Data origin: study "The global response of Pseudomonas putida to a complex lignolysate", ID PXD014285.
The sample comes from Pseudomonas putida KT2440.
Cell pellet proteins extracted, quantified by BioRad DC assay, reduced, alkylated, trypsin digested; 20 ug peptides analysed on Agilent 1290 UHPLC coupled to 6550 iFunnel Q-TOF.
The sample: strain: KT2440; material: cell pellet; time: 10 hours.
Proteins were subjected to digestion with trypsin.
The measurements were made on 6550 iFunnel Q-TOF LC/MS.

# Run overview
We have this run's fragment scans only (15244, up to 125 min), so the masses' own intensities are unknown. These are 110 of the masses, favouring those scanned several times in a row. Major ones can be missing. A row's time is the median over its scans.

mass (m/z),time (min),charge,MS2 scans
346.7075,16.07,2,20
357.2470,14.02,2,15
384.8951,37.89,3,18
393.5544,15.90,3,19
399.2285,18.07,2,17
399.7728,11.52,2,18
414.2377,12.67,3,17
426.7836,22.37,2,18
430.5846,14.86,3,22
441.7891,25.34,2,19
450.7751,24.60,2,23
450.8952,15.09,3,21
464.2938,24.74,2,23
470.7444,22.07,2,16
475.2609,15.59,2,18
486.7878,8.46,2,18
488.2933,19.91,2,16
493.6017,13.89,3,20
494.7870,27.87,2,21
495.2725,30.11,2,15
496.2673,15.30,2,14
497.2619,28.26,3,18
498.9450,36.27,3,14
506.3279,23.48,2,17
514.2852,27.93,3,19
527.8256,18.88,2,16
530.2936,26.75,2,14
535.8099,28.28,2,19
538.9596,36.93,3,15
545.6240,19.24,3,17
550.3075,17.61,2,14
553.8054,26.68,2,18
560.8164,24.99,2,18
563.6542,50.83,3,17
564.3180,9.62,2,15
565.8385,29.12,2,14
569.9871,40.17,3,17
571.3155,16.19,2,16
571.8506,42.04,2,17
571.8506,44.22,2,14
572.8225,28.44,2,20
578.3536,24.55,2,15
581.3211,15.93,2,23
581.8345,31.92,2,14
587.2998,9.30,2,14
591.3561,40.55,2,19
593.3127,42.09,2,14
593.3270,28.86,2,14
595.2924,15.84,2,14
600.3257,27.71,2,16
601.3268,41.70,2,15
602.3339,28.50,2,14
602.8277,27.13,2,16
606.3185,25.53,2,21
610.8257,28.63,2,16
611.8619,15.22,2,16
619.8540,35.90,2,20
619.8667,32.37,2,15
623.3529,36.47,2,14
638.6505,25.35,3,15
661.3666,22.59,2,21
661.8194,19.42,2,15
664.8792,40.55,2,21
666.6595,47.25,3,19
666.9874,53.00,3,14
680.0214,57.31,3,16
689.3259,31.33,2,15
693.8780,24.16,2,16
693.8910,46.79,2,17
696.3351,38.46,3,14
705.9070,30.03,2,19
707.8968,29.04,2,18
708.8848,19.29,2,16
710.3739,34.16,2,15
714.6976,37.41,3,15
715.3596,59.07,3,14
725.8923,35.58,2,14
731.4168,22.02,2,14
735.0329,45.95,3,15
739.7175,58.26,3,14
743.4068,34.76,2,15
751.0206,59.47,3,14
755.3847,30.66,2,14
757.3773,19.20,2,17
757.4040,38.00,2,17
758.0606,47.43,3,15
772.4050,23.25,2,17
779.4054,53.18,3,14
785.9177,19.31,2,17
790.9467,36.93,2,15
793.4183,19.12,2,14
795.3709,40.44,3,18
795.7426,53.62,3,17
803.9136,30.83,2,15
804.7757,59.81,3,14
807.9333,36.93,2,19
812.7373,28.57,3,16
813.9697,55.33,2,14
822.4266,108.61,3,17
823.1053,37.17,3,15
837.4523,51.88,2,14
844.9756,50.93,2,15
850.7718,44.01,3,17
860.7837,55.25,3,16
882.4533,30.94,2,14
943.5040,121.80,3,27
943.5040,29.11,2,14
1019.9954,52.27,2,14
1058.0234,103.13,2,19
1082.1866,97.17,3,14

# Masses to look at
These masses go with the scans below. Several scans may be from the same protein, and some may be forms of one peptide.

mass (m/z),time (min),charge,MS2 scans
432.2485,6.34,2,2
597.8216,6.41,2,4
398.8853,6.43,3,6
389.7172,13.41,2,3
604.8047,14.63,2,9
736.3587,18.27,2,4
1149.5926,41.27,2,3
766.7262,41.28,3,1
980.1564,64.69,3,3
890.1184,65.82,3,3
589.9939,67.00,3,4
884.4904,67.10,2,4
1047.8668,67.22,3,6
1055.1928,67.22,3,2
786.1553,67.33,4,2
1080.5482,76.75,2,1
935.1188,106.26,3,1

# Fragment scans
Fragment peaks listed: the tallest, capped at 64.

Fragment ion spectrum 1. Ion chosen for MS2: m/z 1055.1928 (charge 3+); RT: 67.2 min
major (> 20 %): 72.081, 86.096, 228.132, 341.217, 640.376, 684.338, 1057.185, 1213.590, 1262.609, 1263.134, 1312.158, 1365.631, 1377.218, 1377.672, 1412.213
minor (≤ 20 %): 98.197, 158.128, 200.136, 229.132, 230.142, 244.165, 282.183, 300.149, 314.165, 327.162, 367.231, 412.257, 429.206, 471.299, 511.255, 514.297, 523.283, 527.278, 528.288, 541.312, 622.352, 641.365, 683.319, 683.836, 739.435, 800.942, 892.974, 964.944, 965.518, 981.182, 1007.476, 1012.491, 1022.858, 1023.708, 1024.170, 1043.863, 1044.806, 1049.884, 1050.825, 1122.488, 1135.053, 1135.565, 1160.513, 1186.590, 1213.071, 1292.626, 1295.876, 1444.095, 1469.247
Proposed sequence: INIAEVVGVQVINLDQAPEGYGEFDAGVPK plus a sodium ion in place of a proton (+21.982 Da), site not determined (uncertain, 40%); none of these (uncertain, 60%)
Source protein: Formaldehyde dehydrogenase (fdhA, Q88R06), if the peptide is right
Annotation: 72.081 [imm. V], 86.096 [imm. L/I], 200.136 [a2], 228.132 [b2], 244.165 [y2], 341.217 [b3], 412.257 [b4], 471.299 [y5], 523.283 [b5-H2O], 622.352 [b6-H2O], 640.376 [b6], 683.319 [y13^2], 739.435 [b7], 964.944 [y18^2], 1012.491 [y19-H2O^2], 1122.488 [y11-NH3], 1135.053 [y21^2], 1135.565 [y21^2 isotope], 1213.071 [y23^2], 1262.609 [y24^2], 1312.158 [y25^2], 1365.631 [y13], 1412.213 [y27^2]

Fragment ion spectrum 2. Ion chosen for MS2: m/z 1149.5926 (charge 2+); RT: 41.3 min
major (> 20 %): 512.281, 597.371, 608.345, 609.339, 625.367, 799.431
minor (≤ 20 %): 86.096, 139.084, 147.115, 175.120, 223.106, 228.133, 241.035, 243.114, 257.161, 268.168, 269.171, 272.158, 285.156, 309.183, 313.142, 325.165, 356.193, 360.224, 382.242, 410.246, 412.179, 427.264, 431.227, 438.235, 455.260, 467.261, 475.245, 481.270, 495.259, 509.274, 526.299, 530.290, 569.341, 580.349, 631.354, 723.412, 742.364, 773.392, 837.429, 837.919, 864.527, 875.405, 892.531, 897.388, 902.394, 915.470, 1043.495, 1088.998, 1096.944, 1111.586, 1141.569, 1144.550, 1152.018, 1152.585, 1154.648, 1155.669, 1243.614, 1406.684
Proposed sequence: VAGNIGIPGLYVTEDPGAVDAAAK (secure, 99%)
Source protein: Formaldehyde dehydrogenase (fdhA, Q88R06)
Annotation: 86.096 [imm. L/I], 147.115 [y1], 228.133 [b3], 268.168 [internal-GIP], 272.158 [y3-NH3], 285.156 [internal-GNI], 356.193 [internal-AGNI], 360.224 [y4], 427.264 [a5], 431.227 [internal-PGLY], 438.235 [b5-NH3], 455.260 [b5], 475.245 [y5], 495.259 [b6-NH3], 512.281 [b6], 597.371 [a7], 608.345 [b7-NH3], 625.367 [b7], 799.431 [y9], 837.429 [y17^2], 864.527 [a10], 892.531 [b10], 1043.495 [y11], 1144.550 [y12], 1154.648 [b12], 1243.614 [y13], 1406.684 [y14]

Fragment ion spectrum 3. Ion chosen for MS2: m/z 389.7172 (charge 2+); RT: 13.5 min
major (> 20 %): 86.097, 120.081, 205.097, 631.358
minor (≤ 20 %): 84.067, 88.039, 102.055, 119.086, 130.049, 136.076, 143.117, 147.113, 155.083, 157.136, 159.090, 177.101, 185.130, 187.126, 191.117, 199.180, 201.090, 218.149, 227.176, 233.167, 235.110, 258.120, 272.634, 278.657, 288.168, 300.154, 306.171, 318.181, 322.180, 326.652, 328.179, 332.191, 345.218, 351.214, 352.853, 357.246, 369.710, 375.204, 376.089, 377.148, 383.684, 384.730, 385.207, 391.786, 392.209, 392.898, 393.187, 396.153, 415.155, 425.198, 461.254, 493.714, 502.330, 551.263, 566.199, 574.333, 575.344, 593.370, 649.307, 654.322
Proposed sequence: FGLGWAK (probable, 90%)
Source protein: Formaldehyde dehydrogenase (fdhA, Q88R06)
Annotation: 86.097 [imm. L/I], 120.081 [imm. F], 147.113 [y1], 159.090 [imm. W], 177.101 [a2], 205.097 [b2], 218.149 [y2], 318.181 [b3], 375.204 [b4], 461.254 [y4], 574.333 [y5], 631.358 [y6]

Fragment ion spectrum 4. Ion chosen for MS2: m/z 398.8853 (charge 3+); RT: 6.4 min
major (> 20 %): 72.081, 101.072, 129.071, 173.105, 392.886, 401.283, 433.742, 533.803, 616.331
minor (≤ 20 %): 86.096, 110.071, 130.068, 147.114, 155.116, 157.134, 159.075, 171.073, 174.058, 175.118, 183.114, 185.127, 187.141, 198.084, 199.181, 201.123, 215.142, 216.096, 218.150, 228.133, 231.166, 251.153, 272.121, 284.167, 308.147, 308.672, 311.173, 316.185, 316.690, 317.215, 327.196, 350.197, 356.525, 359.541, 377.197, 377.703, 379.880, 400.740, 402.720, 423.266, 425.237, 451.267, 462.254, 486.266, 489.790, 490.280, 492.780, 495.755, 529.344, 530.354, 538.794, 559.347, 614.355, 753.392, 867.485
Proposed sequence: GASLLHPSDVAK (secure, 99%)
Source protein: Large ribosomal subunit protein bL35 (rpmI, Q88K25)
Annotation: 72.081 [imm. V], 86.096 [imm. L/I], 101.072 [a2], 110.071 [imm. H], 147.114 [y1], 159.075 [internal-AS], 198.084 [b3-H2O], 201.123 [y2-NH3], 216.096 [b3], 218.150 [y2], 251.153 [internal-LH], 308.672 [y6^2], 311.173 [b4-H2O], 317.215 [y3], 377.197 [y7^2], 379.880 [y11^3], 392.886 [parent-H2O^3], 433.742 [y8^2], 451.267 [internal-SLLH], 490.280 [y9^2], 533.803 [y10^2], 616.331 [y6], 753.392 [y7]

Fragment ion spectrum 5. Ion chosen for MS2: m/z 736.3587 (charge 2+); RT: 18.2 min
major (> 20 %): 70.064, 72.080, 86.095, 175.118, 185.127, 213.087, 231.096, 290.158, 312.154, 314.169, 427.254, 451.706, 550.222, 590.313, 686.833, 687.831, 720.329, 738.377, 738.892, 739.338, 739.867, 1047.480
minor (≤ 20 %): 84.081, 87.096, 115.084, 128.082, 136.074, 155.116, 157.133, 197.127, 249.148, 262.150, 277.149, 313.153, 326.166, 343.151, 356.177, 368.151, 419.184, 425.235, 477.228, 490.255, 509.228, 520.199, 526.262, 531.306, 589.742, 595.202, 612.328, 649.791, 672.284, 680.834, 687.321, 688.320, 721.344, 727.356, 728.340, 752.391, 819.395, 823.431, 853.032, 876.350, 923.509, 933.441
Proposed sequence: VPDINNVGLMEDR (secure, 99%)
Source protein: Malate synthase G (glcB, Q88QX8)
Annotation: 70.064 [imm. P], 72.080 [imm. V], 86.095 [imm. L/I], 175.118 [y1], 197.127 [b2], 312.154 [b3], 326.166 [internal-PDI], 419.184 [y3], 425.235 [b4], 550.222 [y4], 686.833 [y12^2], 720.329 [y6], 727.356 [parent-H2O^2], 752.391 [b7], 819.395 [y7], 933.441 [y8], 1047.480 [y9]

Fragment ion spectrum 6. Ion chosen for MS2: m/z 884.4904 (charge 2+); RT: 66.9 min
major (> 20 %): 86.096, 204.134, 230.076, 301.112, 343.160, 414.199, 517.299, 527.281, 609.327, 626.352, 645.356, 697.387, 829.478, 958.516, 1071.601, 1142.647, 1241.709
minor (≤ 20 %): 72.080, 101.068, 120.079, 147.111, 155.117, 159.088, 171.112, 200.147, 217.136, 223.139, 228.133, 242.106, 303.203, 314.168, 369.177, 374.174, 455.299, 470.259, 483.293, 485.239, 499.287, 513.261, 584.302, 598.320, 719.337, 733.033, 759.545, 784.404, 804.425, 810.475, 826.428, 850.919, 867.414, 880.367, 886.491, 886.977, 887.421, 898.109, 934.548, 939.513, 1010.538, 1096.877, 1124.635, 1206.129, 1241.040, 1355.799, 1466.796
Proposed sequence: INDAIVALEALQDVVGK (secure, 99%)
Source protein: Homoserine dehydrogenase (hom, Q88MU8)
Annotation: 72.080 [imm. V], 86.096 [imm. L/I], 147.111 [y1], 171.112 [internal-VA], 204.134 [y2], 228.133 [b2], 230.076 [internal-ND], 301.112 [internal-NDA], 303.203 [y3], 314.168 [internal-ALE], 343.160 [b3], 414.199 [b4], 499.287 [y5-H2O], 517.299 [y5], 527.281 [b5], 609.327 [b6-NH3], 626.352 [b6], 645.356 [y6], 697.387 [b7], 810.475 [b8], 829.478 [y8], 939.513 [b9], 958.516 [y9], 1010.538 [b10], 1071.601 [y10], 1124.635 [y11-H2O], 1142.647 [y11], 1241.709 [y12]

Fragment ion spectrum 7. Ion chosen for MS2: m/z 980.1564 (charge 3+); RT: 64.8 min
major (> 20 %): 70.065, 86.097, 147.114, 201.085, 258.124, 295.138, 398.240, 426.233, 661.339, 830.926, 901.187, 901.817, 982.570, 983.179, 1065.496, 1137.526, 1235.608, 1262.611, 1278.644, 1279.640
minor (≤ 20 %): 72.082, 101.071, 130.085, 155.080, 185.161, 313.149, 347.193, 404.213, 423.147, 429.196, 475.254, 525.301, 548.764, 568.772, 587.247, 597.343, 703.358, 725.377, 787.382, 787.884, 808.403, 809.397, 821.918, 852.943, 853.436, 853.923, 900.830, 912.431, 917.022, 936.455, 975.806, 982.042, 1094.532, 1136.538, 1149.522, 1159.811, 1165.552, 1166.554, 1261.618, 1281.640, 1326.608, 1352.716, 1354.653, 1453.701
Proposed sequence: VLYDFVNNEAIPGTGIVAEQFWAGAEK (secure, 99%)
Source protein: Malate synthase G (glcB, Q88QX8)
Annotation: 70.065 [imm. P], 72.082 [imm. V], 86.097 [imm. L/I], 101.071 [imm. Q], 130.085 [y1-NH3], 147.114 [y1], 155.080 [internal-PG], 258.124 [internal-WA], 313.149 [internal-PGTG], 347.193 [y3], 404.213 [y4], 426.233 [internal-PGTGI], 475.254 [y5], 525.301 [internal-PGTGIV], 568.772 [y10^2], 661.339 [y6], 703.358 [y13^2], 808.403 [y7], 821.918 [y16-H2O^2], 830.926 [y16^2], 936.455 [y8], 1065.496 [y9], 1094.532 [b9], 1136.538 [y10], 1165.552 [b10], 1166.554 [b10 isotope], 1235.608 [y11], 1261.618 [b11-NH3], 1278.644 [b11], 1279.640 [b11 isotope], 1354.653 [y25-H2O^2]

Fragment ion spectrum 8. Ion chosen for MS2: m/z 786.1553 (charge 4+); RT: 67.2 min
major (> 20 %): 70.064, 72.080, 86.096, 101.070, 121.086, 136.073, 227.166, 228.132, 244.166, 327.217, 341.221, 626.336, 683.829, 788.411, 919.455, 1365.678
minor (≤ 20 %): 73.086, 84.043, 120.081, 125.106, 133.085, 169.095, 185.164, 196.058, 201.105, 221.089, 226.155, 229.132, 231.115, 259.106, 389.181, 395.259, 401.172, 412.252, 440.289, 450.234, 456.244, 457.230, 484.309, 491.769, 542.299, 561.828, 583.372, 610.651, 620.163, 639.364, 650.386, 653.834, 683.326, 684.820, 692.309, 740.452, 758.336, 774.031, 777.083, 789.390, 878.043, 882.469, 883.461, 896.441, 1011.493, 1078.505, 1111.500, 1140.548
Proposed sequence: INIAEVVGVQVINLDQAPEGYGEFDAGVPK (uncertain, 60%); none of these (uncertain, 40%)
Source protein: Formaldehyde dehydrogenase (fdhA, Q88R06), if the peptide is right
Annotation: 70.064 [imm. P], 72.080 [imm. V], 86.096 [imm. L/I], 120.081 [imm. F], 136.073 [imm. Y], 226.155 [y2-H2O], 228.132 [b2], 244.166 [y2], 341.221 [b3], 412.252 [b4], 440.289 [internal-VQVI], 456.244 [internal-INLD], 683.326 [y13^2], 919.455 [y9], 1365.678 [y26^2]

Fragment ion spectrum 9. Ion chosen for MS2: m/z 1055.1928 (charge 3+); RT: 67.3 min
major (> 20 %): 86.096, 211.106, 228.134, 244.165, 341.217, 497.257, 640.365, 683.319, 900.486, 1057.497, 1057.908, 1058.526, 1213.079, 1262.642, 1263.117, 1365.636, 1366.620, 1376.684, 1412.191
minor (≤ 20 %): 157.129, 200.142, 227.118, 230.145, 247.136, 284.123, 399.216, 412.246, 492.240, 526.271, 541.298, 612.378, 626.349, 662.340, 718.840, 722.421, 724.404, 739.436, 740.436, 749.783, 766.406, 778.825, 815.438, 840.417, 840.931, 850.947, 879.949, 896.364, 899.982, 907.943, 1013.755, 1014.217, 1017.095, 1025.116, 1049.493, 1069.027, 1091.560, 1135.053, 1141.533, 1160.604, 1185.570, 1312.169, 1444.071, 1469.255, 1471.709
Proposed sequence: INIAEVVGVQVINLDQAPEGYGEFDAGVPK and a sodium ion in place of a proton (+21.982 Da), position not fixed by the fragments (uncertain, 40%); none of these (uncertain, 60%)
Source protein: Formaldehyde dehydrogenase (fdhA, Q88R06), if the peptide is right
Annotation: 86.096 [imm. L/I], 200.142 [a2], 211.106 [b2-NH3], 228.134 [b2], 244.165 [y2], 284.123 [internal-PEG], 341.217 [b3], 541.298 [b5], 640.365 [b6], 683.319 [y13^2], 718.840 [y14^2], 722.421 [b7-NH3], 739.436 [b7], 1135.053 [y21^2], 1213.079 [y23^2], 1262.642 [y24^2], 1312.169 [y25^2], 1365.636 [y13], 1376.684 [y26^2], 1412.191 [y27^2]

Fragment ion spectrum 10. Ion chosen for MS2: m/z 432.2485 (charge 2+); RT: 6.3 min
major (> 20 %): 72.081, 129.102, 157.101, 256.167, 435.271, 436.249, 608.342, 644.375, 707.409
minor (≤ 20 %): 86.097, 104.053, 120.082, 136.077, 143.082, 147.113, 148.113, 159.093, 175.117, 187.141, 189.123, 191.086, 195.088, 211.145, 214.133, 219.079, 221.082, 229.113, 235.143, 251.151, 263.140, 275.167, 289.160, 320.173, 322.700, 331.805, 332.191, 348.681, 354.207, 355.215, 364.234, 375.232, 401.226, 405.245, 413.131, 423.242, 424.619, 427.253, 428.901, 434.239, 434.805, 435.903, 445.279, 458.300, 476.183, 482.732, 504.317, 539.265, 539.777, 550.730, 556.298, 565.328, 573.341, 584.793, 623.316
Proposed sequence: GVVYLGAGK (secure, 99%)
Source protein: Formaldehyde dehydrogenase (fdhA, Q88R06)
Annotation: 72.081 [imm. V], 86.097 [imm. L/I], 129.102 [a2], 136.077 [imm. Y], 147.113 [y1], 235.143 [internal-VY-CO], 256.167 [b3], 263.140 [internal-VY], 275.167 [y3], 332.191 [y4], 354.207 [y7^2], 401.226 [b4-H2O], 423.242 [parent-H2O^2], 445.279 [y5], 608.342 [y6], 707.409 [y7]

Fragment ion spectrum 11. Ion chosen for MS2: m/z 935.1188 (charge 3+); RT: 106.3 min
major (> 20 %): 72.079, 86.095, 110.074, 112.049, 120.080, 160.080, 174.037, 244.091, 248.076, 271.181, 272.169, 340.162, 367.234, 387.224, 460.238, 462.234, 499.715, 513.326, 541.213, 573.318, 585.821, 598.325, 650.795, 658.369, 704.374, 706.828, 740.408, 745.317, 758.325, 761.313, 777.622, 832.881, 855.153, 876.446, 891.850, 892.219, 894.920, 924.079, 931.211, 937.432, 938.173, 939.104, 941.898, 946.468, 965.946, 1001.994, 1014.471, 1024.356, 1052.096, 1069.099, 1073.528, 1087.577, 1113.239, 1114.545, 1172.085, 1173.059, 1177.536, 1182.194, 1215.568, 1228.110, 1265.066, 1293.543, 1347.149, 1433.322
Proposed sequence: MHGPEEVAFATEIFSQVEDLLGMPR (probable, 90%)
Source protein: Malate synthase G (glcB, Q88QX8)
Annotation: 72.079 [imm. V], 86.095 [imm. L/I], 120.080 [imm. F], 272.169 [y2], 460.238 [y4], 499.715 [b9^2], 573.318 [y5], 706.828 [b13^2], 937.432 [b17^2]

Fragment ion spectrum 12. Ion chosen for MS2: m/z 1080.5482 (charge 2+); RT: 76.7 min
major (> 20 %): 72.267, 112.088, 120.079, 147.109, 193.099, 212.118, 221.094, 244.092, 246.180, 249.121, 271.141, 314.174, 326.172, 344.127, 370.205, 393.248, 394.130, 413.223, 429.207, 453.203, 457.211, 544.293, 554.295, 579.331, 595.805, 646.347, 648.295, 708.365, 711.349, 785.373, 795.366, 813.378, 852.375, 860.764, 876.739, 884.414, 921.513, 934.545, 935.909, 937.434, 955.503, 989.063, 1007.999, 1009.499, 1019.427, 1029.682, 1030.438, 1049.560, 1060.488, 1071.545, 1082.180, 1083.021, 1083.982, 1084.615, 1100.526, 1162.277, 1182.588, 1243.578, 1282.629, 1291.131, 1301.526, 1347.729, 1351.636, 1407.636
Proposed sequence: MPDIGEGIAQVELVEWFVK (secure, 99%)
Source protein: Dihydrolipoamide acetyltransferase component of pyruvate dehydrogenase complex (H4C47_02110, A0A7W2KXE5)
Annotation: 120.079 [imm. F], 244.092 [internal-GEG], 246.180 [y2], 326.172 [internal-PDI], 344.127 [b3], 370.205 [internal-GIAQ], 393.248 [y3], 457.211 [b4], 579.331 [y4], 708.365 [y5], 795.366 [b8-H2O], 813.378 [b8], 884.414 [b9], 1049.560 [y8], 1071.545 [parent-H2O^2], 1347.729 [y11]

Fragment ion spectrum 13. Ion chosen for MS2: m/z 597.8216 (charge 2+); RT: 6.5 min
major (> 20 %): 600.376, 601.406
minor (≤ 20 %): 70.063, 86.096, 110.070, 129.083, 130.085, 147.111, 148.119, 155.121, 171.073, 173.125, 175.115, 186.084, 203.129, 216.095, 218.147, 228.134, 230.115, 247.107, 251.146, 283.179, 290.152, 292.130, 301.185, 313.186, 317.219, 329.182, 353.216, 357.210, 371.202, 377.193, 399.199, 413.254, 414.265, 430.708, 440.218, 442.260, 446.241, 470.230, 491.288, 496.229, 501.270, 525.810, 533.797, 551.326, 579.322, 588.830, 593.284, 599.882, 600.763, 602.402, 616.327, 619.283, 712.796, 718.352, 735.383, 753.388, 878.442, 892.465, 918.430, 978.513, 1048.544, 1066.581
Same neutral mass as scan 4, at another charge and at about the same time. Recurring here: scan 4's b3, y1, y2, y3, y6, y7, y7^2 and y10^2.
Proposed sequence: GASLLHPSDVAK (secure, 99%)
Source protein: Large ribosomal subunit protein bL35 (rpmI, Q88K25)
Annotation: 70.063 [imm. P], 86.096 [imm. L/I], 110.070 [imm. H], 130.085 [y1-NH3], 147.111 [y1], 216.095 [b3], 218.147 [y2], 301.185 [a4], 317.219 [y3], 329.182 [b4], 377.193 [y7^2], 442.260 [b5], 501.270 [y5-H2O], 533.797 [y10^2], 551.326 [a6], 579.322 [b6], 588.830 [parent-H2O^2], 616.327 [y6], 735.383 [y7-H2O], 753.388 [y7], 878.442 [b9], 1048.544 [b11], 1066.581 [y10]

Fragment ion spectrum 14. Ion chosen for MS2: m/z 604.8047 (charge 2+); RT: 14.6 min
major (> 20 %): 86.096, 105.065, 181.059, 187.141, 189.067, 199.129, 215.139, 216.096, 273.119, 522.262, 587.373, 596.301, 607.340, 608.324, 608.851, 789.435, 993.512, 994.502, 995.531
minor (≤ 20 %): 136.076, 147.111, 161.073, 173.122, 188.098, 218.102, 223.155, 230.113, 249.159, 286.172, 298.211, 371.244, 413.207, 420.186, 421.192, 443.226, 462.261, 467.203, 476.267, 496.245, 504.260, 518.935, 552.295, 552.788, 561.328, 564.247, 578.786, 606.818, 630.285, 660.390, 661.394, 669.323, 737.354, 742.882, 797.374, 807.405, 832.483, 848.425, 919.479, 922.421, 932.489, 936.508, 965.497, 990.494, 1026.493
Proposed sequence: SQGFEVVDLSK (secure, 99%)
Source protein: Formaldehyde dehydrogenase (fdhA, Q88R06)
Annotation: 86.096 [imm. L/I], 147.111 [y1], 216.096 [b2], 273.119 [b3], 420.186 [b4], 462.261 [y4], 552.295 [y10-H2O^2], 552.788 [y10-NH3^2], 561.328 [y5], 596.301 [parent-NH3^2], 630.285 [b6-H2O], 660.390 [y6], 789.435 [y7], 919.479 [y8-NH3], 936.508 [y8], 993.512 [y9]

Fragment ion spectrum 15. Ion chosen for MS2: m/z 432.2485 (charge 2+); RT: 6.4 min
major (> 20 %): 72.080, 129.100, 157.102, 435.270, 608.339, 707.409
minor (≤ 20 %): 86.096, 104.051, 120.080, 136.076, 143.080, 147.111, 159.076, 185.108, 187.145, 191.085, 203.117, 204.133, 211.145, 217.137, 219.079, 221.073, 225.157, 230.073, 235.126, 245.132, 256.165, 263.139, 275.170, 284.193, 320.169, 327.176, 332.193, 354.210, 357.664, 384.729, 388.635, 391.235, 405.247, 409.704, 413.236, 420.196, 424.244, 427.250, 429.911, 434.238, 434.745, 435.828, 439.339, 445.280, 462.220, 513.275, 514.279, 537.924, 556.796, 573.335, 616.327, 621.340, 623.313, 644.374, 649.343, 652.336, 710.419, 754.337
The same precursor as scan 10 and at about the same time. The peaks in common include scan 10's b3, y1, y3, y4, y5, y6, y7 and y7^2.
Proposed sequence: GVVYLGAGK (secure, 99%)
Source protein: Formaldehyde dehydrogenase (fdhA, Q88R06)
Annotation: 72.080 [imm. V], 86.096 [imm. L/I], 129.100 [a2], 136.076 [imm. Y], 147.111 [y1], 204.133 [y2], 256.165 [b3], 263.139 [internal-VY], 275.170 [y3], 332.193 [y4], 354.210 [y7^2], 445.280 [y5], 608.339 [y6], 707.409 [y7]

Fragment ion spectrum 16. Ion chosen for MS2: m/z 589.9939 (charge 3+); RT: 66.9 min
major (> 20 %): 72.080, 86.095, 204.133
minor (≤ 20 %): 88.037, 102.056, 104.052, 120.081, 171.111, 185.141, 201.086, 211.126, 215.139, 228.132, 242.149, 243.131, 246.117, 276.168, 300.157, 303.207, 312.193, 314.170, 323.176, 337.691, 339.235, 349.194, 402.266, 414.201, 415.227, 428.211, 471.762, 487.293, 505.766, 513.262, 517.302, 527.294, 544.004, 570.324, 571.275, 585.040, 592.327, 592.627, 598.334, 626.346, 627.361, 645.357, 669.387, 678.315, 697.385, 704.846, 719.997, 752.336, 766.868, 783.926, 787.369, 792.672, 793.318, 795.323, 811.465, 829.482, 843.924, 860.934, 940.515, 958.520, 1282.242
Same neutral mass as scan 6, in a different charge state and at about the same time. The peaks in common include that scan's b6, b7, y2, y3, y5, y6, y8 and y9.
Proposed sequence: INDAIVALEALQDVVGK (secure, 99%)
Source protein: Homoserine dehydrogenase (hom, Q88MU8)
Annotation: 72.080 [imm. V], 86.095 [imm. L/I], 102.056 [imm. E], 171.111 [internal-VA], 201.086 [internal-EA], 204.133 [y2], 215.139 [internal-LE-CO], 228.132 [b2], 242.149 [internal-LQ], 243.131 [internal-LE], 300.157 [internal-DAI], 303.207 [y3], 314.170 [internal-ALE], 323.176 [y6^2], 402.266 [y4], 414.201 [b4], 428.211 [internal-ALQD], 517.302 [y5], 527.294 [y10-H2O^2], 626.346 [b6], 645.357 [y6], 669.387 [y13-NH3^2], 697.385 [b7], 811.465 [y8-H2O], 829.482 [y8], 940.515 [y9-H2O], 958.520 [y9]

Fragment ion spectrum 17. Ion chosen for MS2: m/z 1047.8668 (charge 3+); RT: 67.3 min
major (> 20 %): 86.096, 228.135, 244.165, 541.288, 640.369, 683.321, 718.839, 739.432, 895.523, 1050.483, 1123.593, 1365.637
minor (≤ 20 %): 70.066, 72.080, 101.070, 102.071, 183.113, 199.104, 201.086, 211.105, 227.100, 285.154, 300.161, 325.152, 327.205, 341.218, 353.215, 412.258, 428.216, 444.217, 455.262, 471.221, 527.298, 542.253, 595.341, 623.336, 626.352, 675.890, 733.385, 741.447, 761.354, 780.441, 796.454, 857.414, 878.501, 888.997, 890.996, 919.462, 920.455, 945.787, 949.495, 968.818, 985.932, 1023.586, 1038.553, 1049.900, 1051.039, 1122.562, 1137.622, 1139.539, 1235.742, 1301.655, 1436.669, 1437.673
Proposed sequence: INIAEVVGVQVINLDQAPEGYGEFDAGVPK (secure, 99%)
Source protein: Formaldehyde dehydrogenase (fdhA, Q88R06)
Annotation: 70.066 [imm. P], 72.080 [imm. V], 86.096 [imm. L/I], 101.070 [imm. Q], 201.086 [internal-AE], 211.105 [b2-NH3], 228.135 [b2], 244.165 [y2], 285.154 [y6-NH3^2], 327.205 [internal-VQV], 341.218 [b3], 412.258 [b4], 428.216 [internal-NIAE], 455.262 [internal-QVIN], 471.221 [internal-NLDQ], 541.288 [b5], 623.336 [b6-NH3], 640.369 [b6], 683.321 [y13^2], 718.839 [y14^2], 733.385 [y7], 739.432 [b7], 796.454 [b8], 878.501 [b9-NH3], 895.523 [b9], 919.462 [y9], 1023.586 [b10], 1139.539 [y11], 1235.742 [b12], 1365.637 [y13], 1436.669 [y14], 1437.673 [y14 isotope]

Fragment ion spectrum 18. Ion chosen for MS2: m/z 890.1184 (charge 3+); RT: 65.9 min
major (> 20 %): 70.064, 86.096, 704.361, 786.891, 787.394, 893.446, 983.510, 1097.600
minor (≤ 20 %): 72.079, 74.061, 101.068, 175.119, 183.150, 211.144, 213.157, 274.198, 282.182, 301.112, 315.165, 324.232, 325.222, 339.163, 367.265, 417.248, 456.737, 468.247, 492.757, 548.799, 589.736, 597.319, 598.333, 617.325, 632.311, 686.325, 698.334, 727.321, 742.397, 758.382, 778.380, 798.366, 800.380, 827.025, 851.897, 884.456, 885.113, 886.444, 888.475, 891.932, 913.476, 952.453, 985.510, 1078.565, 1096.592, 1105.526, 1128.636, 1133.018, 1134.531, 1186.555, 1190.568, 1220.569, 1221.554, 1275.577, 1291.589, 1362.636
Proposed sequence: TPASVDDILAIPLAADTNWSAEEIR (probable, 90%)
Source protein: Malate synthase G (glcB, Q88QX8)
Annotation: 70.064 [imm. P], 72.079 [imm. V], 74.061 [a1], 86.096 [imm. L/I], 175.119 [y1], 183.150 [internal-IP-CO], 211.144 [internal-IP], 282.182 [internal-AIP], 324.232 [internal-IPL], 417.248 [y3], 468.247 [internal-PLAAD], 617.325 [y5], 704.361 [y6], 778.380 [y14-NH3^2], 786.891 [y14^2], 787.394 [y14^2 isotope], 884.456 [parent-NH3^3], 983.510 [b10], 1096.592 [b11], 1097.600 [b11 isotope], 1105.526 [y9], 1220.569 [y10], 1291.589 [y11], 1362.636 [y12]

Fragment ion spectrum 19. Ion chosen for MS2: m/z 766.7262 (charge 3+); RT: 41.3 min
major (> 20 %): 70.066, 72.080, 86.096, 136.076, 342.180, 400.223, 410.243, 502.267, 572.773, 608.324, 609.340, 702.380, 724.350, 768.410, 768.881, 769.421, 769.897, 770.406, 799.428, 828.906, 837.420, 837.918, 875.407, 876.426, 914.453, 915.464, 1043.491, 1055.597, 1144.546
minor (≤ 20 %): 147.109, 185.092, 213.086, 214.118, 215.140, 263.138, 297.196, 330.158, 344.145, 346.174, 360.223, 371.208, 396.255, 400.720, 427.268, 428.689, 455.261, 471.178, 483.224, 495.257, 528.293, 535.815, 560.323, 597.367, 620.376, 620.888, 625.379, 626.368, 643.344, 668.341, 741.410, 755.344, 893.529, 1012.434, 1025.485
Same neutral mass as scan 2, in a different charge state and at about the same time. Shared peaks include that scan's b5, b7, y4, y9, y11, y12 and y17^2.
Proposed sequence: VAGNIGIPGLYVTEDPGAVDAAAK (probable, 90%)
Source protein: Formaldehyde dehydrogenase (fdhA, Q88R06)
Annotation: 70.066 [imm. P], 72.080 [imm. V], 86.096 [imm. L/I], 136.076 [imm. Y], 185.092 [internal-DP-CO], 213.086 [internal-DP], 214.118 [internal-AAA], 263.138 [internal-YV], 342.180 [b4], 360.223 [y4], 400.223 [y9^2], 427.268 [a5], 455.261 [b5], 495.257 [b6-NH3], 572.773 [y12^2], 597.367 [a7], 625.379 [b7], 702.380 [y8], 799.428 [y9], 828.906 [y17-NH3^2], 837.420 [y17^2], 837.918 [y17^2 isotope], 914.453 [y10], 1025.485 [y11-H2O], 1043.491 [y11], 1055.597 [b11], 1144.546 [y12]

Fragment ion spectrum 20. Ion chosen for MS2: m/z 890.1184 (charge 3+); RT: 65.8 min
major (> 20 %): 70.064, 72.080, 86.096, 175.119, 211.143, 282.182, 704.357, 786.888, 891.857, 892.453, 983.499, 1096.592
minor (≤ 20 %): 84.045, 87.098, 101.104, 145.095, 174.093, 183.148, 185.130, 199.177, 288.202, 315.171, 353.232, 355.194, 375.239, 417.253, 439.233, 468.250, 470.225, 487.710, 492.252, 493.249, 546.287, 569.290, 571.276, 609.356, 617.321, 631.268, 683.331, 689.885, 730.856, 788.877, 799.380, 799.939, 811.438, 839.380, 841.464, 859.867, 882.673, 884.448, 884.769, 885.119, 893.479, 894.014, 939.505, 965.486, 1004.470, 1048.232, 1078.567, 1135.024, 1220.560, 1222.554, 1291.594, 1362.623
The same precursor as scan 18 and at about the same time. The peaks in common include scan 18's y1, y3, y5, y6, y10, y11, y12 and y14^2.
Proposed sequence: TPASVDDILAIPLAADTNWSAEEIR (secure, 99%)
Source protein: Malate synthase G (glcB, Q88QX8)
Annotation: 70.064 [imm. P], 72.080 [imm. V], 84.045 [imm. E-H2O], 86.096 [imm. L/I], 87.098 [imm. L/I isotope], 175.119 [y1], 183.148 [internal-IP-CO], 185.130 [internal-LA], 211.143 [internal-IP], 282.182 [internal-AIP], 288.202 [y2], 355.194 [internal-PASV], 417.253 [y3], 470.225 [internal-PASVD], 546.287 [y4], 569.290 [internal-PLAADT], 571.276 [b6], 617.321 [y5], 704.357 [y6], 786.888 [y14^2], 799.380 [b8], 884.448 [parent-NH3^3], 965.486 [b10-H2O], 983.499 [b10], 1004.470 [y8], 1078.567 [b11-H2O], 1096.592 [b11], 1220.560 [y10], 1291.594 [y11], 1362.623 [y12]

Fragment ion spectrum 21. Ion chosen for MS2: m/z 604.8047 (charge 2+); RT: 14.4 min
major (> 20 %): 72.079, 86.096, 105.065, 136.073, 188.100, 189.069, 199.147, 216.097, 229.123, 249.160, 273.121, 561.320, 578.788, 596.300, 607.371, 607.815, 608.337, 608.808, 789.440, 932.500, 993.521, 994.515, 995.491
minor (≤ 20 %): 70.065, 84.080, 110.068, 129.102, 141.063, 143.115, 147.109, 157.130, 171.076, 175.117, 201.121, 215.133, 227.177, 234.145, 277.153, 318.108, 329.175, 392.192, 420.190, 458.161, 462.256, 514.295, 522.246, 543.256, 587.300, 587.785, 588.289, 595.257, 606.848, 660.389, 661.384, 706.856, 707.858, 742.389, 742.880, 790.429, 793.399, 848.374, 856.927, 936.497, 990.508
The same precursor as scan 14 and at about the same time. Shared peaks include that scan's b3, b4, y4, y5, y6, y7, y8 and y9.
Proposed sequence: SQGFEVVDLSK (secure, 99%)
Source protein: Formaldehyde dehydrogenase (fdhA, Q88R06)
Annotation: 72.079 [imm. V], 84.080 [imm. K-NH3], 86.096 [imm. L/I], 129.102 [y1-H2O], 188.100 [a2], 216.097 [b2], 234.145 [y2], 273.121 [b3], 392.192 [a4], 420.190 [b4], 462.256 [y4], 561.320 [y5], 596.300 [parent-NH3^2], 660.389 [y6], 789.440 [y7], 936.497 [y8], 993.521 [y9]

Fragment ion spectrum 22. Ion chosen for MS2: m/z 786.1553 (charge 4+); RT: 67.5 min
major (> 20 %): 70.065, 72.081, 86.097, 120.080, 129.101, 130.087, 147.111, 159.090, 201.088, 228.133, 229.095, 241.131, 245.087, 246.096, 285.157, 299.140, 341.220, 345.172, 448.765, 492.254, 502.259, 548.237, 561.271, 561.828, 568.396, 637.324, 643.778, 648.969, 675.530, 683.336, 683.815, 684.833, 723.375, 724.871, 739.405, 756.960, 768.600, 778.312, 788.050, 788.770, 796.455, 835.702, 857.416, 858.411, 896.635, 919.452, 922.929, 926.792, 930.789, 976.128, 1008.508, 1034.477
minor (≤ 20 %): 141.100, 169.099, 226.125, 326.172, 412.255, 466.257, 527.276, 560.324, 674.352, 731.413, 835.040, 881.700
The same neutral mass as scan 17, at another charge and at about the same time. The peaks in common include scan 17's b2, b3, b4, b8 and y9.
Proposed sequence: INIAEVVGVQVINLDQAPEGYGEFDAGVPK (uncertain, 55%); none of these (uncertain, 45%)
Source protein: Formaldehyde dehydrogenase (fdhA, Q88R06), if the peptide is right
Annotation: 70.065 [imm. P], 72.081 [imm. V], 86.097 [imm. L/I], 120.080 [imm. F], 129.101 [y1-H2O], 130.087 [y1-NH3], 147.111 [y1], 228.133 [b2], 285.157 [internal-GVQ], 341.220 [b3], 412.255 [b4], 561.271 [y11-H2O^2], 796.455 [b8], 919.452 [y9]

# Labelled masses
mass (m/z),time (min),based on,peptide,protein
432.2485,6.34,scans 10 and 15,GVVYLGAGK,fdhA
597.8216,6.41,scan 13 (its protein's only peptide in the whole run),GASLLHPSDVAK,rpmI (rests on one peptide)
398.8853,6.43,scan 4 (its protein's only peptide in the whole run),GASLLHPSDVAK,rpmI (rests on one peptide)
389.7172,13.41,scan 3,FGLGWAK,fdhA
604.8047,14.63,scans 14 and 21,SQGFEVVDLSK,fdhA
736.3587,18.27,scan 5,VPDINNVGLMEDR,glcB
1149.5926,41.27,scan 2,VAGNIGIPGLYVTEDPGAVDAAAK,fdhA
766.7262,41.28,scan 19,VAGNIGIPGLYVTEDPGAVDAAAK,fdhA
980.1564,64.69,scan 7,VLYDFVNNEAIPGTGIVAEQFWAGAEK,glcB
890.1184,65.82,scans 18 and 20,TPASVDDILAIPLAADTNWSAEEIR,glcB
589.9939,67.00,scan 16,INDAIVALEALQDVVGK,hom
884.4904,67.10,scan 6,INDAIVALEALQDVVGK,hom
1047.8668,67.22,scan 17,INIAEVVGVQVINLDQAPEGYGEFDAGVPK,fdhA
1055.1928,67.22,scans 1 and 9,"INIAEVVGVQVINLDQAPEGYGEFDAGVPK, carrying a sodium ion in place of a proton (+21.982 Da) at an undetermined site (only a guess)","fdhA, if the peptide is right"
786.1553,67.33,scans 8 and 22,INIAEVVGVQVINLDQAPEGYGEFDAGVPK (uncertain),"fdhA, if the peptide is right"
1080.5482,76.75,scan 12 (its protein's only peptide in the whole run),MPDIGEGIAQVELVEWFVK,Dihydrolipoamide acetyltransferase component of pyruvate dehydrogenase complex (A0A7W2KXE5) (rests on one peptide)
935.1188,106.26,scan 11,MHGPEEVAFATEIFSQVEDLLGMPR,glcB

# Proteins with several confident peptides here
- Scans 2, 3, 10, 14, 15, 17, 19 and 21: 5 peptides of Formaldehyde dehydrogenase (fdhA, Q88R06). These scans cover residues 6-14, 229-239, 293-316, 324-330 and 357-386 of its 399 residues. Scans 1, 8, 9 and 22 may belong here too.
- Scans 5, 7, 11, 18 and 20: 4 peptides of Malate synthase G (glcB, Q88QX8). These scans cover residues 15-41, 398-422, 569-593 and 620-632 of its 725 residues.